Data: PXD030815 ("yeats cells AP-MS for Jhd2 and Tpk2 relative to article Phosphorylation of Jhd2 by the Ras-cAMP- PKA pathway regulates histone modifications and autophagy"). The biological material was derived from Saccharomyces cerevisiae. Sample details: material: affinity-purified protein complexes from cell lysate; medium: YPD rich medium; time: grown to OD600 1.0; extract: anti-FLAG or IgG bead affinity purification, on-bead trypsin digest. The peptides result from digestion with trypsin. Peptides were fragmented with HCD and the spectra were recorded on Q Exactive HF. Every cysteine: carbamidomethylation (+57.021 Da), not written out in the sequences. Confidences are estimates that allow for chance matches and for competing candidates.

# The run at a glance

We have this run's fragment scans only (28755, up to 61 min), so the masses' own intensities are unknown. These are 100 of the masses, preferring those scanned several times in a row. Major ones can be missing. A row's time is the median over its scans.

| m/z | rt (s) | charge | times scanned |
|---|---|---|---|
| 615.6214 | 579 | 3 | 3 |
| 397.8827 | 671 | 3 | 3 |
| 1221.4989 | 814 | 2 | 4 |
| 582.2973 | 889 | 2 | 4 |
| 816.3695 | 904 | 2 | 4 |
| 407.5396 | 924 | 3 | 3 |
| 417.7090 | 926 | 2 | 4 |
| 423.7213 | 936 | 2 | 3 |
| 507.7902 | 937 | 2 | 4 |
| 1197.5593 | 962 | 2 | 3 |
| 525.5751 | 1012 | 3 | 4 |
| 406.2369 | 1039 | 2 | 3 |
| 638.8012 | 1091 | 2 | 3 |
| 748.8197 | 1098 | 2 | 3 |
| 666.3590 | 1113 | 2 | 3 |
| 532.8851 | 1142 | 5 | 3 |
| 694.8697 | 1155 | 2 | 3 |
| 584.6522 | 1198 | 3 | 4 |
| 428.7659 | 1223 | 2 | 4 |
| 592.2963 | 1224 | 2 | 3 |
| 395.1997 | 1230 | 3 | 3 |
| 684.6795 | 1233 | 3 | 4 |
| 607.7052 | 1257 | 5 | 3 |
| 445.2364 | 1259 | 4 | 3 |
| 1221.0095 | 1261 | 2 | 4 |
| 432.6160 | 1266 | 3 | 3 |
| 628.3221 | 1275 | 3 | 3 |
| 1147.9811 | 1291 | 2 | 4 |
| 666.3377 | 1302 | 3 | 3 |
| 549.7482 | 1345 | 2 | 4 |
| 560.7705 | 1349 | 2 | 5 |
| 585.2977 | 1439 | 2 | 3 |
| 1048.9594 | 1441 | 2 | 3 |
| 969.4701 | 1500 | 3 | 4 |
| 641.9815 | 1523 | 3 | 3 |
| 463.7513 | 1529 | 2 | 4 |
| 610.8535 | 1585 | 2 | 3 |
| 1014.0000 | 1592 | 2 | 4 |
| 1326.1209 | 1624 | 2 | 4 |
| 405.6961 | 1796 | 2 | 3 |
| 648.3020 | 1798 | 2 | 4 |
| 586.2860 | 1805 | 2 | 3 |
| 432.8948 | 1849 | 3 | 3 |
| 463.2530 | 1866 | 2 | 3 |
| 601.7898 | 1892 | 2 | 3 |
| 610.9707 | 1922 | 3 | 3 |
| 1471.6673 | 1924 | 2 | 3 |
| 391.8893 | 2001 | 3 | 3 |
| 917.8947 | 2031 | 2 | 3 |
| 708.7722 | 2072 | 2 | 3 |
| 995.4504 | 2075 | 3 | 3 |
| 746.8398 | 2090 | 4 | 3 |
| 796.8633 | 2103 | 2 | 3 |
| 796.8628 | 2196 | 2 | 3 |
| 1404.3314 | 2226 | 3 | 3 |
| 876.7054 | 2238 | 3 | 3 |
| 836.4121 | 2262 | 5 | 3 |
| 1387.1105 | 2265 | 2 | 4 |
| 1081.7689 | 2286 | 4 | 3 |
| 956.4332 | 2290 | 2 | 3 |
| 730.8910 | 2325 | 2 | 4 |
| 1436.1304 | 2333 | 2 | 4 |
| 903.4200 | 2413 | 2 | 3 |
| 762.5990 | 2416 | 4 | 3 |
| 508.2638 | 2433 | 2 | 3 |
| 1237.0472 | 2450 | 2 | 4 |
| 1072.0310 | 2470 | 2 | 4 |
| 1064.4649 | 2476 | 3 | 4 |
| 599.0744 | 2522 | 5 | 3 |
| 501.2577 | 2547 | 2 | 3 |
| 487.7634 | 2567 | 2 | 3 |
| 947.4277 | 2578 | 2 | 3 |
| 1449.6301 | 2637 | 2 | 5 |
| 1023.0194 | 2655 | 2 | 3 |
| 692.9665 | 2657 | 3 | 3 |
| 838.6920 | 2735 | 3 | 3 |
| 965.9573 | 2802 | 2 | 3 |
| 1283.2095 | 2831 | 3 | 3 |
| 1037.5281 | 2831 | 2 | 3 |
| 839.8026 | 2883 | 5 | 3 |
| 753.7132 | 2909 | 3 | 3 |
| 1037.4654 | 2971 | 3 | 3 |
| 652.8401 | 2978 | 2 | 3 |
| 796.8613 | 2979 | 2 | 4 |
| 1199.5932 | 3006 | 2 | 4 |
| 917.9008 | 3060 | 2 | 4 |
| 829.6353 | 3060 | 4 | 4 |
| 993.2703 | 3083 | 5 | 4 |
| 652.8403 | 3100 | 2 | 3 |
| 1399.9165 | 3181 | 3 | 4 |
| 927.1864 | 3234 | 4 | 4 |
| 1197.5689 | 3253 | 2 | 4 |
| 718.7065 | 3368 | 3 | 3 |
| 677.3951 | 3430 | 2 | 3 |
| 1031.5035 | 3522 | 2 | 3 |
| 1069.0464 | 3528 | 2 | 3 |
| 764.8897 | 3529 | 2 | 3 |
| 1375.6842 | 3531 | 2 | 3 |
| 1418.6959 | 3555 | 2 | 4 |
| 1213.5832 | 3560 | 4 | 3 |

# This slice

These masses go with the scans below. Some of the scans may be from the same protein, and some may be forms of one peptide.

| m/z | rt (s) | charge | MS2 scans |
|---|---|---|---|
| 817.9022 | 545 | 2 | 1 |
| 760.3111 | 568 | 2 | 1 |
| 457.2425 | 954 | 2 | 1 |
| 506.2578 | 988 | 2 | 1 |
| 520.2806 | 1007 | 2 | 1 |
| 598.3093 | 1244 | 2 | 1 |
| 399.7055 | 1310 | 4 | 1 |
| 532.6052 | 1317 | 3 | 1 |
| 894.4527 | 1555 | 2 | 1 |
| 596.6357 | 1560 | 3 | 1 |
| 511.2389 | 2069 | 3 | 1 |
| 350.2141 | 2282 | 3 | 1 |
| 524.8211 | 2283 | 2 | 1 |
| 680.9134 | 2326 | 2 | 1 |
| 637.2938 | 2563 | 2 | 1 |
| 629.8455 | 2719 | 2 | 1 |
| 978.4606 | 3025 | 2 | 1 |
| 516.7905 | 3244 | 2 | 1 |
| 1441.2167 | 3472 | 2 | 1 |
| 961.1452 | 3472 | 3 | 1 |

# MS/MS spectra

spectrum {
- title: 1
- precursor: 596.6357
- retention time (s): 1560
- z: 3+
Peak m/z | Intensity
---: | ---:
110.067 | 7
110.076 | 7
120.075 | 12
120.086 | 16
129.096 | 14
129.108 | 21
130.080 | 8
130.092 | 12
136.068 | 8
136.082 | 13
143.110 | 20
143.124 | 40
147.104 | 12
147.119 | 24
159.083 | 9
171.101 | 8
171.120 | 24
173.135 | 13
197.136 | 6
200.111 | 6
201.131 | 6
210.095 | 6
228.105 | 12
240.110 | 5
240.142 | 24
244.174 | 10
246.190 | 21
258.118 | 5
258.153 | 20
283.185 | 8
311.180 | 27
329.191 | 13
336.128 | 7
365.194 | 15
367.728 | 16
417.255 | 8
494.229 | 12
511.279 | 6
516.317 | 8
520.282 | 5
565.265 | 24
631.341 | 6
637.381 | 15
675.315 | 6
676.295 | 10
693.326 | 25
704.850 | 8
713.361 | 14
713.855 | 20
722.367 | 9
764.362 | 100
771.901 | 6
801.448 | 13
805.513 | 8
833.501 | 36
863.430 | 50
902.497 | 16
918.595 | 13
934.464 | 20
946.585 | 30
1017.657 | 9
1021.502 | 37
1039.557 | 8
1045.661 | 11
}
Leading candidate: GSTVQEFHTGIDNGVVK (90%)
Fragment matches: 516.317 is y5, 631.341 is y6, 801.448 is y8, 902.497 is y9, 1039.557 is y10, 520.282 is y10(2+), 722.367 is y13(2+), 771.901 is y14(2+), 494.229 is b9(2+), 511.279 is y10-H2O(2+), 713.361 is y13-H2O(2+), 713.855 is y13-NH3(2+)

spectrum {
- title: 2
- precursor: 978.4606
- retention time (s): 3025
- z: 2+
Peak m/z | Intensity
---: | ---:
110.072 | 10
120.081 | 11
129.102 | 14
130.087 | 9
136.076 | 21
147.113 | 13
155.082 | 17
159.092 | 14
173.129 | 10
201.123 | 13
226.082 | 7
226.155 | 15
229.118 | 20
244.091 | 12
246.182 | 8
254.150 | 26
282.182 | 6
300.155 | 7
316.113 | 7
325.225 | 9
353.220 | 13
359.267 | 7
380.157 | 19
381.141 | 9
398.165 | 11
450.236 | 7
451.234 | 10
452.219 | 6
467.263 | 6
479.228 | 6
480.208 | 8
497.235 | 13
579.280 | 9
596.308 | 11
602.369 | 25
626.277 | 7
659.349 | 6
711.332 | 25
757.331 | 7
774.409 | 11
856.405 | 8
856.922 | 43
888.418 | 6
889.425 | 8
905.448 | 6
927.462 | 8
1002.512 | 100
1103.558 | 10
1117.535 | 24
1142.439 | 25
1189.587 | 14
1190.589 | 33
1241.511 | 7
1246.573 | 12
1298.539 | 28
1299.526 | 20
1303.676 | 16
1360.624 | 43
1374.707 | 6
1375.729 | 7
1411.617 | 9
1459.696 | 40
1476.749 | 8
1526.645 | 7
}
Leading candidate: ENPGVVNEDPMGDGWLVK (99%)
Fragment matches: 147.113 is y1, 246.182 is y2, 359.267 is y3, 602.369 is y5, 774.409 is y7, 905.448 is y8, 1002.512 is y9, 1117.535 is y10, 1246.573 is y11, 1360.624 is y12, 1459.696 is y13, 856.922 is y16(2+), 244.091 is b2, 398.165 is b4, 497.235 is b5, 596.308 is b6, 129.102 is y1-H2O, 130.087 is y1-NH3, 888.418 is y8-NH3, 226.082 is b2-H2O, 380.157 is b4-H2O, 381.141 is b4-NH3, 479.228 is b5-H2O, 480.208 is b5-NH3, 579.280 is b6-NH3, 155.082 is int. PG, 254.150 is int. PGV, 353.220 is int. PGVV, 467.263 is int. PGVVN, 159.092 is imm(W)

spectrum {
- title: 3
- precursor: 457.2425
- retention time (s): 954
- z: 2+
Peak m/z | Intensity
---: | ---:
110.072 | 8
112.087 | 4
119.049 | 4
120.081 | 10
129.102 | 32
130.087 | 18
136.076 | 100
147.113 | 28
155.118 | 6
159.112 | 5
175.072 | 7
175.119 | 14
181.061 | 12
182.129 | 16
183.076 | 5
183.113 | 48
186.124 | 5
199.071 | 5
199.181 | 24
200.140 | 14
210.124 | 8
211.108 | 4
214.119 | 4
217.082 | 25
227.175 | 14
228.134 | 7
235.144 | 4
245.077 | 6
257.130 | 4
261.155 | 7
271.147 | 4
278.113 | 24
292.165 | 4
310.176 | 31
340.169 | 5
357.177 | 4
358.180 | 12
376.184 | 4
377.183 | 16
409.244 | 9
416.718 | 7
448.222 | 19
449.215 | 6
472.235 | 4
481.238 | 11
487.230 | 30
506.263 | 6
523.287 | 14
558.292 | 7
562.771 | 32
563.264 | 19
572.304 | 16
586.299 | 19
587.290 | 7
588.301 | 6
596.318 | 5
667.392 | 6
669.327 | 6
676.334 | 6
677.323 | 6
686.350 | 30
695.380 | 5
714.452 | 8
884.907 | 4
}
Leading candidate: QVYNVYK (99%)
Fragment matches: 147.113 is y1, 310.176 is y2, 409.244 is y3, 523.287 is y4, 686.350 is y5, 228.134 is b2, 129.102 is y1-H2O, 130.087 is y1-NH3, 292.165 is y2-H2O, 506.263 is y4-NH3, 669.327 is y5-NH3, 210.124 is b2-H2O, 211.108 is b2-NH3, 487.230 is b4-H2O, 586.299 is b5-H2O, 200.140 is a2, 377.183 is int. VYN, 136.076 is imm(Y)

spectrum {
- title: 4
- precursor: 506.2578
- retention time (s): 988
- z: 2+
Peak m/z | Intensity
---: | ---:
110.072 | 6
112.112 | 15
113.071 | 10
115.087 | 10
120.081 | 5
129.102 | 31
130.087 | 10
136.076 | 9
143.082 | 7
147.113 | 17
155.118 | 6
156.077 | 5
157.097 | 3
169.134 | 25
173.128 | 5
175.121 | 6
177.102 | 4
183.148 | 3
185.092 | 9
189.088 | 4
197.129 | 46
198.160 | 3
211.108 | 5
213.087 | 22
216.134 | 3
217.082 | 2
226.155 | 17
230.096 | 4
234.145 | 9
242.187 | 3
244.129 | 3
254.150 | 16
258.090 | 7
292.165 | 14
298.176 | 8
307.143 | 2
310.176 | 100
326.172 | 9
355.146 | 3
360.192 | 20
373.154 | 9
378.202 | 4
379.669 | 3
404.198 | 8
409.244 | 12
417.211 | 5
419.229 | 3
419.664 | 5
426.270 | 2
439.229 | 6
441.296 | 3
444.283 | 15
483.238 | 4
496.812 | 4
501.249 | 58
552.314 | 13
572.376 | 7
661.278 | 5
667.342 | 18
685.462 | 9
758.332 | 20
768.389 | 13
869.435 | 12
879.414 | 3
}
Leading candidate: AATTDLTYR (90%)
Fragment matches: 175.121 is y1, 439.229 is y3, 552.314 is y4, 667.342 is y5, 768.389 is y6, 869.435 is y7, 143.082 is b2, 244.129 is b3, 115.087 is a2, 216.134 is a3, 136.076 is imm(Y)

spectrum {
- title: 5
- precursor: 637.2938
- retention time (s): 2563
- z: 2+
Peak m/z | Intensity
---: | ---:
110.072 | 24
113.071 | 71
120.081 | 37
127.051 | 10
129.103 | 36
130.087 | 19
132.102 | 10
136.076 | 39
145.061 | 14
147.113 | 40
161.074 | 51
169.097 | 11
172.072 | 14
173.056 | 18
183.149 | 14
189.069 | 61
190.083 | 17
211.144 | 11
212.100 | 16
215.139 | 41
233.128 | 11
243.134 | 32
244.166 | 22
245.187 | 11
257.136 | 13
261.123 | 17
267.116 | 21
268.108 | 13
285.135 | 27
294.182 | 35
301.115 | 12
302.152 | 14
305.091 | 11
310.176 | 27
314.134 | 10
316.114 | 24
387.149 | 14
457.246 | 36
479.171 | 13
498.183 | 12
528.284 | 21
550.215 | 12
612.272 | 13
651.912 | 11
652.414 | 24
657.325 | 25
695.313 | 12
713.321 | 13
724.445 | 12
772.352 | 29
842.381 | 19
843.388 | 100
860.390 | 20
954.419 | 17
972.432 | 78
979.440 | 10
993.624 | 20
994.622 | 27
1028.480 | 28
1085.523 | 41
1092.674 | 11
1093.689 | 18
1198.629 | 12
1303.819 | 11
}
Leading candidate: GMLEADEAYFK (99%)
Fragment matches: 147.113 is y1, 294.182 is y2, 457.246 is y3, 528.284 is y4, 657.325 is y5, 772.352 is y6, 843.388 is y7, 972.432 is y8, 1085.523 is y9, 189.069 is b2, 302.152 is b3, 129.103 is y1-H2O, 130.087 is y1-NH3, 954.419 is y8-H2O, 161.074 is a2, 215.139 is int. LE-CO, 243.134 is int. LE, 316.114 is int. EAD, 387.149 is int. ADEA, 120.081 is imm(F), 136.076 is imm(Y)

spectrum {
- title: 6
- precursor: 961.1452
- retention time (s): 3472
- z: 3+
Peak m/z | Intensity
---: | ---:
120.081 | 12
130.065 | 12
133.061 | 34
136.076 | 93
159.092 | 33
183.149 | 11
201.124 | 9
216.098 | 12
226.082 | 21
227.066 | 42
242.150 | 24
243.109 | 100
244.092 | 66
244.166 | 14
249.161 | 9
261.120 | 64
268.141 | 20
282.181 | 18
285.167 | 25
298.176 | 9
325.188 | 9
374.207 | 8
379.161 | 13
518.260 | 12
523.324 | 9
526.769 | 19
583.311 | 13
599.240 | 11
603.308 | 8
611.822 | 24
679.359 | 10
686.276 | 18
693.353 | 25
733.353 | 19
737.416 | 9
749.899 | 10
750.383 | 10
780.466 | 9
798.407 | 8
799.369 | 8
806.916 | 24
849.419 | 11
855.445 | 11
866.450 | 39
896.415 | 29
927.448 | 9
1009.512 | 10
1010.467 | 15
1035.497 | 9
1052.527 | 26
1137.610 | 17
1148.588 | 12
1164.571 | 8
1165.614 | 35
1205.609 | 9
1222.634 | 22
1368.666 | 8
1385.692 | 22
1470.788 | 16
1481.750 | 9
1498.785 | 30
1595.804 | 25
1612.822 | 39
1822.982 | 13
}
Leading candidate: QRPGQGLEWIGYINPGNGYINYNEK at M+1 (85%)
Fragment matches: 285.167 is b2, 866.450 is b8, 1052.527 is b9, 526.769 is b9(2+), 1165.614 is b10, 583.311 is b10(2+), 1222.634 is b11, 611.822 is b11(2+), 1385.692 is b12, 693.353 is b12(2+), 1498.785 is b13, 749.899 is b13(2+), 1612.822 is b14, 806.916 is b14(2+), 855.445 is b15(2+), 1164.571 is b21(2+), 268.141 is b2-NH3, 849.419 is b8-NH3, 1035.497 is b9-NH3, 518.260 is b9-NH3(2+), 1148.588 is b10-NH3, 1205.609 is b11-NH3, 603.308 is b11-NH3(2+), 1368.666 is b12-NH3, 1481.750 is b13-NH3, 1595.804 is b14-NH3, 798.407 is b14-NH3(2+), 1470.788 is a13, 216.098 is int. NE-CO, 226.082 is int. NE-H2O, 243.109 is int. GQG, 244.092 is int. NE, 325.188 is int. INP, 136.076 is imm(Y), 159.092 is imm(W)

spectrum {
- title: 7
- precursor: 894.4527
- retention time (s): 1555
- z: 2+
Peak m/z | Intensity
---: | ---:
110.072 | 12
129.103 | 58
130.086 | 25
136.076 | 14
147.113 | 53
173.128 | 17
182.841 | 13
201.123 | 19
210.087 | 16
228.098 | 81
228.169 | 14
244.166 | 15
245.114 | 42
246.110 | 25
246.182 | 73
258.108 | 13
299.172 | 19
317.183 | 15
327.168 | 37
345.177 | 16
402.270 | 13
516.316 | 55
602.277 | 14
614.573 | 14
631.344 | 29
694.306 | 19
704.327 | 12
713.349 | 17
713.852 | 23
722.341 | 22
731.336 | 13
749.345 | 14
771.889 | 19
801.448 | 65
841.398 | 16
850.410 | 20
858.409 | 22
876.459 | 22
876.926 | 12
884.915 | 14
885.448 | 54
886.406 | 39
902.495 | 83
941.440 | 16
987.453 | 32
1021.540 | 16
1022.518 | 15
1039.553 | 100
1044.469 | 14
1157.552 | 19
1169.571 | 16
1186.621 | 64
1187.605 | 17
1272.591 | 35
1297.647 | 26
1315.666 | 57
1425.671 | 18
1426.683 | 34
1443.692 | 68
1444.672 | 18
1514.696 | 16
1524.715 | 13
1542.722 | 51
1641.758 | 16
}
Same neutral mass as scan 1, in a different charge state and at about the same time. Recurring here: that scan's y5, y6, y8, y9, y10 and y14(2+).
Leading candidate: GSTVQEFHTGIDNGVVK (99%)
Fragment matches: 147.113 is y1, 246.182 is y2, 402.270 is y4, 516.316 is y5, 631.344 is y6, 801.448 is y8, 902.495 is y9, 1039.553 is y10, 1186.621 is y11, 1315.666 is y12, 771.889 is y14(2+), 246.110 is b3, 345.177 is b4, 602.277 is b6, 749.345 is b7, 886.406 is b8, 987.453 is b9, 1044.469 is b10, 1157.552 is b11, 1272.591 is b12, 722.341 is b14(2+), 1542.722 is b15, 129.103 is y1-H2O, 130.086 is y1-NH3, 228.169 is y2-H2O, 1021.540 is y10-H2O, 1022.518 is y10-NH3, 1297.647 is y12-H2O, 1426.683 is y13-NH3, 713.349 is y13-H2O(2+), 713.852 is y13-NH3(2+), 228.098 is b3-H2O, 327.168 is b4-H2O, 731.336 is b7-H2O, 1524.715 is b15-H2O, 317.183 is a4, 858.409 is a8, 885.448 is precursor-H2O(2+), 173.128 is int. TV-CO, 201.123 is int. TV, 258.108 is int. QE, 110.072 is imm(H)

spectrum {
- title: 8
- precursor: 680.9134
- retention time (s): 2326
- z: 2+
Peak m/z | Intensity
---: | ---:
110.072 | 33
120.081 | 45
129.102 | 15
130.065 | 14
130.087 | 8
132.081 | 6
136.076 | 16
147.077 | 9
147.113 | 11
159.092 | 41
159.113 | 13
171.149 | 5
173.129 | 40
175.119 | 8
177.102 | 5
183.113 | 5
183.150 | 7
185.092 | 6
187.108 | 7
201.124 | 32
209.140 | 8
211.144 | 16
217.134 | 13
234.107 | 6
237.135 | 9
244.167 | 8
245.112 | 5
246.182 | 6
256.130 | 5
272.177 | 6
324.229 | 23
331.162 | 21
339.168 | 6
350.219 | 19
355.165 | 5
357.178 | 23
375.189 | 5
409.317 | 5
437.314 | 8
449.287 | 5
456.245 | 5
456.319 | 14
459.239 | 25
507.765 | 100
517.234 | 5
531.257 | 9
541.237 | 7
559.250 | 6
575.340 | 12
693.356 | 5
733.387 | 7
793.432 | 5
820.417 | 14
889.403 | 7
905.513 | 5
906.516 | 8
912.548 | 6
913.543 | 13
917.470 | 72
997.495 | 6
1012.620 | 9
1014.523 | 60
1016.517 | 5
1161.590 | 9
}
Leading candidate: LVHVIDDIPLVK (90%)
Fragment matches: 147.113 is y1, 246.182 is y2, 456.319 is y4, 912.548 is y8, 350.219 is b3, 449.287 is b4, 905.513 is b8, 129.102 is y1-H2O, 130.087 is y1-NH3, 110.072 is imm(H)

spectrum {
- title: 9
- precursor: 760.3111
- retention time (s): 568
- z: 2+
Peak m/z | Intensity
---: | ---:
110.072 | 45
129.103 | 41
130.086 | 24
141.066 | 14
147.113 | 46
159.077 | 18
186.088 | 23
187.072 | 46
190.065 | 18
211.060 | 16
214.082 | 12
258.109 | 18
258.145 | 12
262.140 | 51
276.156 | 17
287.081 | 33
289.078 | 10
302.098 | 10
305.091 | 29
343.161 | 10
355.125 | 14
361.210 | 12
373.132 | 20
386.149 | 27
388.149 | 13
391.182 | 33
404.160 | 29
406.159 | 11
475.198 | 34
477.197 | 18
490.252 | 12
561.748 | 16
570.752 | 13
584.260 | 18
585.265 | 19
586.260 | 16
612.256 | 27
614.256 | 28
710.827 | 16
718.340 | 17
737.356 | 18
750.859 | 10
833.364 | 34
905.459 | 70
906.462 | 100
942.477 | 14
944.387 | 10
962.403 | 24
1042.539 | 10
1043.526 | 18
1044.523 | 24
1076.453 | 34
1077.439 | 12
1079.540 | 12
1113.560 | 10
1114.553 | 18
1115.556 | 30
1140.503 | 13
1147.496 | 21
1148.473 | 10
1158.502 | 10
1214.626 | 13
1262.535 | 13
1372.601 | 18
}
Leading candidate: AN[Deamidated]ADANEDNNVDEK (98%)
Fragment matches: 147.113 is y1, 276.156 is y2, 391.182 is y3, 490.252 is y4, 718.340 is y6, 833.364 is y7, 962.403 is y8, 1076.453 is y9, 1147.496 is y10, 187.072 is b2, 258.109 is b3, 373.132 is b4, 129.103 is y1-H2O, 130.086 is y1-NH3, 258.145 is y2-H2O, 944.387 is y8-H2O, 355.125 is b4-H2O, 159.077 is a2, 302.098 is int. N[Deamidated]AD

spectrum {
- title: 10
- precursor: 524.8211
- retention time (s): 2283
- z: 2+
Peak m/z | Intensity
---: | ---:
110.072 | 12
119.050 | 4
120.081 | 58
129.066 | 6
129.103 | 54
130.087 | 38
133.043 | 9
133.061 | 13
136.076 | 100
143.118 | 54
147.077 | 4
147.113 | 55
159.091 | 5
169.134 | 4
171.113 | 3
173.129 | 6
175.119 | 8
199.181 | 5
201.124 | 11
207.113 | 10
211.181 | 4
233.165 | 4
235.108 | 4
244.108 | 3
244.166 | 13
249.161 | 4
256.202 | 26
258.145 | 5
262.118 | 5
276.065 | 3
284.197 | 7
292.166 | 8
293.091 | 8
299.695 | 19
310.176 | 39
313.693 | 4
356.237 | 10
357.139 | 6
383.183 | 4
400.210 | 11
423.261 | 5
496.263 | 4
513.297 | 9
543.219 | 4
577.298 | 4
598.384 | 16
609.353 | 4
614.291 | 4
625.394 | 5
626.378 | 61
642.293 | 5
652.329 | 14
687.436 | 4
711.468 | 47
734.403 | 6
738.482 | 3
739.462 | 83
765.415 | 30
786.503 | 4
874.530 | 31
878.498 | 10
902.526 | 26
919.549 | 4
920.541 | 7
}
Leading candidate: AERRLLYK (80%)
Fragment matches: 147.113 is y1, 310.176 is y2, 423.261 is y3, 513.297 is b4, 626.378 is b5, 313.693 is b5(2+), 739.462 is b6, 902.526 is b7, 129.103 is y1-H2O, 130.087 is y1-NH3, 292.166 is y2-H2O, 496.263 is b4-NH3, 609.353 is b5-NH3, 598.384 is a5, 711.468 is a6, 874.530 is a7, 136.076 is imm(Y)

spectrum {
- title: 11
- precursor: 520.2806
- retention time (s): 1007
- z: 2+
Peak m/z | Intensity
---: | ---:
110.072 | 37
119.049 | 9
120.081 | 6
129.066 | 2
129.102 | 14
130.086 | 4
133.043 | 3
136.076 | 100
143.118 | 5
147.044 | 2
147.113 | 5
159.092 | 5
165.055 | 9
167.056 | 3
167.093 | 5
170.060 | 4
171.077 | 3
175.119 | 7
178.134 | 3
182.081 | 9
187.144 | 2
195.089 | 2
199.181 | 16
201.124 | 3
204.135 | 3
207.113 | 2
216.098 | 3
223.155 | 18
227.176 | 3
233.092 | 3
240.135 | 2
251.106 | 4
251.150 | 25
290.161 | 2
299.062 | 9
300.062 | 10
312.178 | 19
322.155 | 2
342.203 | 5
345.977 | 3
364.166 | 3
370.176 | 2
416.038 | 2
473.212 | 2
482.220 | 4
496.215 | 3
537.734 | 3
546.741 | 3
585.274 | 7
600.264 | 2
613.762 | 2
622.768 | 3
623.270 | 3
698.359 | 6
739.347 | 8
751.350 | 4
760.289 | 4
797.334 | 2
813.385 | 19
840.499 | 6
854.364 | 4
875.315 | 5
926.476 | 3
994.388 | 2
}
Leading candidate: IIDLSADHR (99%)
Fragment matches: 175.119 is y1, 312.178 is y2, 585.274 is y5, 698.359 is y6, 813.385 is y7, 926.476 is y8, 227.176 is b2, 342.203 is b3, 199.181 is a2, 110.072 is imm(H)

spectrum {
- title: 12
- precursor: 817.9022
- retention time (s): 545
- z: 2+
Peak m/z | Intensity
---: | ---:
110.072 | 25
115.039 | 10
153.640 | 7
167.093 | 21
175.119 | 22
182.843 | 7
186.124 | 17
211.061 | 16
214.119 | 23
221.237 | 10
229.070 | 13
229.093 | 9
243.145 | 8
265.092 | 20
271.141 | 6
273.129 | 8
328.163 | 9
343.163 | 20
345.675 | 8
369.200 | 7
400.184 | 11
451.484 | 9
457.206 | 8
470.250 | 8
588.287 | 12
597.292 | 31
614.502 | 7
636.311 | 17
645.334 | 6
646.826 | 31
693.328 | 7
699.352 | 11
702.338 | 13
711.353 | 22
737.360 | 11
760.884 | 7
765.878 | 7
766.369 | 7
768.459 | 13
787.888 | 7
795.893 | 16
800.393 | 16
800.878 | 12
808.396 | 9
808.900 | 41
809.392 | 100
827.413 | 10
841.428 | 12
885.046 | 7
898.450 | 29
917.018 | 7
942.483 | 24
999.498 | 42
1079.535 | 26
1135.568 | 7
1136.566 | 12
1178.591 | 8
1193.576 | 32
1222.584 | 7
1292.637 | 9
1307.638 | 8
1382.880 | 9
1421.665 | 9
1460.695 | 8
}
Leading candidate: NNVEVHTAQTQTHR (99%)
Fragment matches: 175.119 is y1, 841.428 is y7, 942.483 is y8, 1079.535 is y9, 1178.591 is y10, 1307.638 is y11, 760.884 is y13(2+), 229.093 is b2, 328.163 is b3, 457.206 is b4, 693.328 is b6, 1222.584 is b11, 1460.695 is b13, 808.900 is precursor-H2O(2+), 809.392 is precursor-NH3(2+), 343.163 is int. NVE, 110.072 is imm(H)

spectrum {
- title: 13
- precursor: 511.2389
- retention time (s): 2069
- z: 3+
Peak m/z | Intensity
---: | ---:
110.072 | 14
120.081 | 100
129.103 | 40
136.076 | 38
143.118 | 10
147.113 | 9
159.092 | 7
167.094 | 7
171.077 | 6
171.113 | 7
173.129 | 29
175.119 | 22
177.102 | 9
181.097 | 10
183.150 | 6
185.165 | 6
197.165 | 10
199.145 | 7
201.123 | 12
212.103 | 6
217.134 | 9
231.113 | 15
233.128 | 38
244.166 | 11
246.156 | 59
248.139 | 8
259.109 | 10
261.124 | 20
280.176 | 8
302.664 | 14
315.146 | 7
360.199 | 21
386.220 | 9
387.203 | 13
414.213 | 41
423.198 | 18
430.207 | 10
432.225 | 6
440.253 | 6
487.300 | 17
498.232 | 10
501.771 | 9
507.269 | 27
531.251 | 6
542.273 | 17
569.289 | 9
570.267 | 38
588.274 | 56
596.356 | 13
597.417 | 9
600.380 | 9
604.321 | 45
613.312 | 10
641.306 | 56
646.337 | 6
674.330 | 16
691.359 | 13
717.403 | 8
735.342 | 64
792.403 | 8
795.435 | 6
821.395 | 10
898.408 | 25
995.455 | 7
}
Leading candidate: no peptide assigned

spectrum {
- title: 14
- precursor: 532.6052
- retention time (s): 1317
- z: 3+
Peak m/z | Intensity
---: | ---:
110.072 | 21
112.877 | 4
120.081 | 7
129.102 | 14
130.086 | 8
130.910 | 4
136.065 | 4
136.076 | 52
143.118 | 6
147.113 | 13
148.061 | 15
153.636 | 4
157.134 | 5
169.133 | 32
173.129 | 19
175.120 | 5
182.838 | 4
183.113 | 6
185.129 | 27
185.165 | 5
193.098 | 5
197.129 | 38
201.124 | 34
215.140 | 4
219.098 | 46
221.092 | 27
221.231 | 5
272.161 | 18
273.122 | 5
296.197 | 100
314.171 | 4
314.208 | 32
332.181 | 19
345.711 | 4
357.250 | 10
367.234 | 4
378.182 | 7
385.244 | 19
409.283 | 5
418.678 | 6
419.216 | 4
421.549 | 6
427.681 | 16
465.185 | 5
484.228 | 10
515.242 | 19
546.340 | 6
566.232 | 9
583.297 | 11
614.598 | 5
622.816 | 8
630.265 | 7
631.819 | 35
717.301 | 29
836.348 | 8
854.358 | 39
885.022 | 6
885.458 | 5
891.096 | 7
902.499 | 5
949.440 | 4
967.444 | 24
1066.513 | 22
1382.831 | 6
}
Leading candidate: YGIPVVLHSDHCAK (99%)
Fragment matches: 147.113 is y1, 378.182 is y3, 515.242 is y4, 630.265 is y5, 717.301 is y6, 854.358 is y7, 427.681 is y7(2+), 967.444 is y8, 484.228 is y8(2+), 1066.513 is y9, 583.297 is y10(2+), 631.819 is y11(2+), 421.549 is y11(3+), 221.092 is b2, 129.102 is y1-H2O, 130.086 is y1-NH3, 201.124 is y2-NH3, 836.348 is y7-H2O, 418.678 is y7-H2O(2+), 949.440 is y8-H2O, 622.816 is y11-H2O(2+), 193.098 is a2, 169.133 is int. PV-CO, 197.129 is int. PV, 296.197 is int. PVV, 367.234 is int. GIPV, 409.283 is int. IPVV, 546.340 is int. PVVLH, 110.072 is imm(H), 136.076 is imm(Y)

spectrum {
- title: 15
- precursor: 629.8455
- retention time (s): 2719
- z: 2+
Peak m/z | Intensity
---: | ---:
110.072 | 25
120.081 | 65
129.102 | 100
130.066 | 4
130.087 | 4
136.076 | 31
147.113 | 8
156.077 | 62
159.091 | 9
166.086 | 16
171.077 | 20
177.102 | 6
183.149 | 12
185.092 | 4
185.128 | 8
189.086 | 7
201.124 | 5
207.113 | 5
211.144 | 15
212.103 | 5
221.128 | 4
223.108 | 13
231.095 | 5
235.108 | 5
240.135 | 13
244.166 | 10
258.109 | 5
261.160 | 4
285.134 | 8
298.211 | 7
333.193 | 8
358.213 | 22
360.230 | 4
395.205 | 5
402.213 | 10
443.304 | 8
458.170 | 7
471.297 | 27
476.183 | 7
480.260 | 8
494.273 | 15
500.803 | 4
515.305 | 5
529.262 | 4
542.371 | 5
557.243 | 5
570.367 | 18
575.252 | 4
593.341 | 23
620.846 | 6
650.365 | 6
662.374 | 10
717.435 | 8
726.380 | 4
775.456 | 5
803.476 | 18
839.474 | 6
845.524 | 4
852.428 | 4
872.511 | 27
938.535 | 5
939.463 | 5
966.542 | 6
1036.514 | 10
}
Leading candidate: EEKPLFLVFH (99%)
Fragment matches: 156.077 is y1, 402.213 is y3, 515.305 is y4, 662.374 is y5, 775.456 is y6, 872.511 is y7, 500.803 is y8(2+), 285.134 is y2-H2O, 726.380 is b6-H2O, 839.474 is b7-H2O, 938.535 is b8-H2O, 231.095 is a2, 620.846 is precursor-H2O(2+), 358.213 is int. PLF, 360.230 is int. FLV, 471.297 is int. PLFL, 570.367 is int. PLFLV, 717.435 is int. PLFLVF, 110.072 is imm(H), 120.081 is imm(F)

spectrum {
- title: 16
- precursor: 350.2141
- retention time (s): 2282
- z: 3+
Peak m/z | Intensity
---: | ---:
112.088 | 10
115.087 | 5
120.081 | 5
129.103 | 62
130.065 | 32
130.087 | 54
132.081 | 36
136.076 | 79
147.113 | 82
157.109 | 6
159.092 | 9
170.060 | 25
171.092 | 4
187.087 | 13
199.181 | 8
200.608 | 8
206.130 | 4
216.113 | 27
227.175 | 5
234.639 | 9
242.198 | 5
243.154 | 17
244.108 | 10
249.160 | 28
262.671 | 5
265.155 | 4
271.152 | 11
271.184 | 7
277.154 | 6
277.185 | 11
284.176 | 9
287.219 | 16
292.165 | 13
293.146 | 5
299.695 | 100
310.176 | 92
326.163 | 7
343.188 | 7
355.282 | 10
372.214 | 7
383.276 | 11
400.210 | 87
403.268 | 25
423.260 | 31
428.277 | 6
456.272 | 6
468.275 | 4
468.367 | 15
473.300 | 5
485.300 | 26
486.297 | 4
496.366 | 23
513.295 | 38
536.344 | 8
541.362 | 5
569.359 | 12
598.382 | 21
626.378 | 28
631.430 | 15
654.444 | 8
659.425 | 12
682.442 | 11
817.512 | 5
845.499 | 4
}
Leading candidate: AERRLLYK (98%)
Fragment matches: 147.113 is y1, 310.176 is y2, 423.260 is y3, 536.344 is y4, 513.295 is b4, 626.378 is b5, 129.103 is y1-H2O, 130.087 is y1-NH3, 292.165 is y2-H2O, 598.382 is a5, 383.276 is int. RLL, 112.088 is imm(R-NH3), 136.076 is imm(Y)

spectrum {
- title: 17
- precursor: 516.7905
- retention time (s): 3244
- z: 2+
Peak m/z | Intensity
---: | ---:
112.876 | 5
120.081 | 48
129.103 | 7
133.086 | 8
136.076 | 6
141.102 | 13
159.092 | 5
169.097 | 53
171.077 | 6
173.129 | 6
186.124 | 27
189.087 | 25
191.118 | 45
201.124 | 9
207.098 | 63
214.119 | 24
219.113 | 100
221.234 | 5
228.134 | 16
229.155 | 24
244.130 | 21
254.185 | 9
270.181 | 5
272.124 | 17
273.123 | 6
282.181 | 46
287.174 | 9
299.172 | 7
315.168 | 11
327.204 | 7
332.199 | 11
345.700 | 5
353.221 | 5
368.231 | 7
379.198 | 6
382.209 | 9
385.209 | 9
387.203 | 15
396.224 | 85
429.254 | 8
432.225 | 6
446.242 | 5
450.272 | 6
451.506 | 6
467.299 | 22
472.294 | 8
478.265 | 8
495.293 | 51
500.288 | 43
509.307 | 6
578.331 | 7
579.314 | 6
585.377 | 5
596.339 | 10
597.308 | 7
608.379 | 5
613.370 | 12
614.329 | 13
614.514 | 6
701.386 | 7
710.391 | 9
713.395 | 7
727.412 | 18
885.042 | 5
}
Leading candidate: FAIPAINVTS (99%)
Fragment matches: 207.098 is y2, 701.386 is y7, 219.113 is b2, 332.199 is b3, 429.254 is b4, 500.288 is b5, 613.370 is b6, 727.412 is b7, 189.087 is y2-H2O, 710.391 is b7-NH3, 191.118 is a2, 472.294 is a5, 585.377 is a6, 282.181 is int. AIP, 299.172 is int. AIN, 315.168 is int. NVT, 327.204 is int. INV, 353.221 is int. AIPA, 396.224 is int. PAIN, 495.293 is int. PAINV, 596.339 is int. PAINVT, 120.081 is imm(F)

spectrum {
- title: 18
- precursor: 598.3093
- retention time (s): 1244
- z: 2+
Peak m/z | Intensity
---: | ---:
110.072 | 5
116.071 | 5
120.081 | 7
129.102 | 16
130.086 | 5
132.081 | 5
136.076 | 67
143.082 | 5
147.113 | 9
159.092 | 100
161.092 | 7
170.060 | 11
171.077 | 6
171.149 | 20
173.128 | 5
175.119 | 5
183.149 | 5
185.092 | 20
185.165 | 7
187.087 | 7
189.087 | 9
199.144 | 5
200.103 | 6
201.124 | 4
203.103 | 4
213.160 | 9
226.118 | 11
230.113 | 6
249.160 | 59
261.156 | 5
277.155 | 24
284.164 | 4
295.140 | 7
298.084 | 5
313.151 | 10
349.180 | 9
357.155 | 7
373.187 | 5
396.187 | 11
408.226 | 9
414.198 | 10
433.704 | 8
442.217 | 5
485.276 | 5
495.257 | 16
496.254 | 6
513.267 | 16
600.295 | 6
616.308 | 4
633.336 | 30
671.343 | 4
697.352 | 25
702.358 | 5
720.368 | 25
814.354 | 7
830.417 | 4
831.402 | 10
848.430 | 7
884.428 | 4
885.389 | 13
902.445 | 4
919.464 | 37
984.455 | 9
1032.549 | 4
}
Leading candidate: YLAQSPQFNK (99%)
Fragment matches: 147.113 is y1, 261.156 is y2, 408.226 is y3, 633.336 is y5, 720.368 is y6, 848.430 is y7, 919.464 is y8, 1032.549 is y9, 277.155 is b2, 129.102 is y1-H2O, 130.086 is y1-NH3, 616.308 is y5-NH3, 702.358 is y6-H2O, 830.417 is y7-H2O, 831.402 is y7-NH3, 902.445 is y8-NH3, 249.160 is a2, 295.140 is int. QSP-H2O, 313.151 is int. QSP, 373.187 is int. PQF, 120.081 is imm(F), 136.076 is imm(Y)

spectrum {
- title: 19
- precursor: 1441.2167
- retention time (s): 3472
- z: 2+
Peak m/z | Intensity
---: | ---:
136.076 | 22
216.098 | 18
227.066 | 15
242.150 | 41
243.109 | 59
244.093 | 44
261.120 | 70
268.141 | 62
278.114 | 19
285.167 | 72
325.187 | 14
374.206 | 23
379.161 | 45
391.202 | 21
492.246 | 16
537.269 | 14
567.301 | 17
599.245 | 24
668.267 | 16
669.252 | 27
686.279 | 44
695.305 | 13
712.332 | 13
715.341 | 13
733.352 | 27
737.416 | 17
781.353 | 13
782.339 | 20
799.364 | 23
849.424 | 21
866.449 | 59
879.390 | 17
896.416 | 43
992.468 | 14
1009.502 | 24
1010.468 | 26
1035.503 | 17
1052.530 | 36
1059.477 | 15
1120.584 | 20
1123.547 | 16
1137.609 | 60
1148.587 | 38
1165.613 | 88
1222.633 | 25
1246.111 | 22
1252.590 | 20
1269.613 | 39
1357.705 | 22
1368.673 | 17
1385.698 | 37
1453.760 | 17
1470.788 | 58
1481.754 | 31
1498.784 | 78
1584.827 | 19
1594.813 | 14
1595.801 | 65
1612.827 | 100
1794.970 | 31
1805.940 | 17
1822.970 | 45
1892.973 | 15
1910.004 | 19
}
Leading candidate: QRPGQGLEWIGYINPGNGYINYNEK at M+1 (85%)
Fragment matches: 285.167 is b2, 567.301 is b5, 866.449 is b8, 1052.530 is b9, 1165.613 is b10, 1222.633 is b11, 1385.698 is b12, 1498.784 is b13, 1612.827 is b14, 1246.111 is b22(2+), 268.141 is b2-NH3, 849.424 is b8-NH3, 1035.503 is b9-NH3, 1148.587 is b10-NH3, 1368.673 is b12-NH3, 1481.754 is b13-NH3, 1594.813 is b14-H2O, 1595.801 is b14-NH3, 1357.705 is a12, 1470.788 is a13, 1584.827 is a14, 216.098 is int. NE-CO, 243.109 is int. GQG, 244.093 is int. NE, 278.114 is int. NY, 325.187 is int. INP, 136.076 is imm(Y)

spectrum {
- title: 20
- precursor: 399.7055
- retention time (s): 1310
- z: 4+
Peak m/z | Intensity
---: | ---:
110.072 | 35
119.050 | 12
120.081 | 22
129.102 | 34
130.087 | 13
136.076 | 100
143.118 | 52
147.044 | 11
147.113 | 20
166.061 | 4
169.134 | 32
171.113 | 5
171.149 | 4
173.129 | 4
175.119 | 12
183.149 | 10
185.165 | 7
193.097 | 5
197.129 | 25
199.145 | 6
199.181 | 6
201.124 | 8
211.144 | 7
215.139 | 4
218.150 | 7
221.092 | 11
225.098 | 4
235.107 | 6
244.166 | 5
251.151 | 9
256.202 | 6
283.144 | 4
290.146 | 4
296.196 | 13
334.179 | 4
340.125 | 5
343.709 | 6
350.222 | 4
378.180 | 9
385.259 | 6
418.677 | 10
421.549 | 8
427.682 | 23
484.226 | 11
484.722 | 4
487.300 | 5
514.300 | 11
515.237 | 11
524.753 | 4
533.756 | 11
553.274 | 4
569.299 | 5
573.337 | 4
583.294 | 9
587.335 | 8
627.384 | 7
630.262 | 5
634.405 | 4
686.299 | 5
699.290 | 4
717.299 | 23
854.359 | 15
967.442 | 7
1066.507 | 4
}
The same neutral mass as scan 14, in a different charge state and at about the same time. Shared peaks include that scan's y6, y7, y7(2+), y8, y8(2+), y9, y10(2+) and y11(3+).
Leading candidate: YGIPVVLHSDHCAK (99%)
Fragment matches: 147.113 is y1, 218.150 is y2, 378.180 is y3, 515.237 is y4, 630.262 is y5, 717.299 is y6, 854.359 is y7, 427.682 is y7(2+), 967.442 is y8, 484.226 is y8(2+), 1066.507 is y9, 533.756 is y9(2+), 583.294 is y10(2+), 421.549 is y11(3+), 221.092 is b2, 334.179 is b3, 129.102 is y1-H2O, 130.087 is y1-NH3, 201.124 is y2-NH3, 699.290 is y6-H2O, 418.677 is y7-H2O(2+), 524.753 is y9-H2O(2+), 193.097 is a2, 143.118 is int. GI-CO, 169.134 is int. PV-CO, 171.113 is int. GI, 171.149 is int. VV-CO, 183.149 is int. IP-CO, 197.129 is int. PV, 199.145 is int. VV, 211.144 is int. IP, 225.098 is int. HS, 251.151 is int. LH, 296.196 is int. PVV, 340.125 is int. HSD, 110.072 is imm(H), 136.076 is imm(Y)

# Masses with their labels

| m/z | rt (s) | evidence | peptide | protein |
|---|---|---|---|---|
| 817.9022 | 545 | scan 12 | NNVEVHTAQTQTHR | - |
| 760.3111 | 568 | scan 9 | AN[Deamidated]ADANEDNNVDEK | ASN2 |
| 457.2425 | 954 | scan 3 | QVYNVYK | FBA1 |
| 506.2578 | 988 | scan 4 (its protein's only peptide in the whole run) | AATTDLTYR | WTM1 (rests on one peptide) |
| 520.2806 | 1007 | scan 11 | IIDLSADHR | ARG5,6 |
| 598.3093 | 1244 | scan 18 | YLAQSPQFNK | DPS1 |
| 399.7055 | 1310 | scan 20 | YGIPVVLHSDHCAK | FBA1 |
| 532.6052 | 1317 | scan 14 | YGIPVVLHSDHCAK | FBA1 |
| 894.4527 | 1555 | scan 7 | GSTVQEFHTGIDNGVVK | FBA1 |
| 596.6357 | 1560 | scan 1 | GSTVQEFHTGIDNGVVK | FBA1 |
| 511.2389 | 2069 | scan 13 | not assigned | - |
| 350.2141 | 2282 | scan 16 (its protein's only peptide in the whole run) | AERRLLYK | VHT1 (rests on one peptide) |
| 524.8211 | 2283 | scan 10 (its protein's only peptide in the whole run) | AERRLLYK (uncertain) | VHT1, if the peptide is right (rests on one peptide) |
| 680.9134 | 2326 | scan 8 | LVHVIDDIPLVK | ARG5,6 |
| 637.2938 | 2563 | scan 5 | GMLEADEAYFK | FBA1 |
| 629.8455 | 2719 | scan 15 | EEKPLFLVFH | FBA1 |
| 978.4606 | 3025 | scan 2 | ENPGVVNEDPMGDGWLVK | GCV3 |
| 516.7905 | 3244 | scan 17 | FAIPAINVTS | FBA1 |
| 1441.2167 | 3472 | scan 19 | QRPGQGLEWIGYINPGNGYINYNEK at M+1 | - |
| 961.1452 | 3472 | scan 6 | QRPGQGLEWIGYINPGNGYINYNEK at M+1 | - |

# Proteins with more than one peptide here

- Scans 1, 3, 5, 7, 14, 15, 17 and 20: 6 peptides of Fructose-bisphosphate aldolase (FBA1, P14540). These scans cover residues 31-40, 101-114, 122-132, 202-208, 256-265 and 269-285 of its 359 residues.
- Scans 8 and 11: 2 peptides of Protein ARG5,6, mitochondrial (ARG5,6, Q01217). These scans cover residues 636-644 and 789-800 of its 863 residues.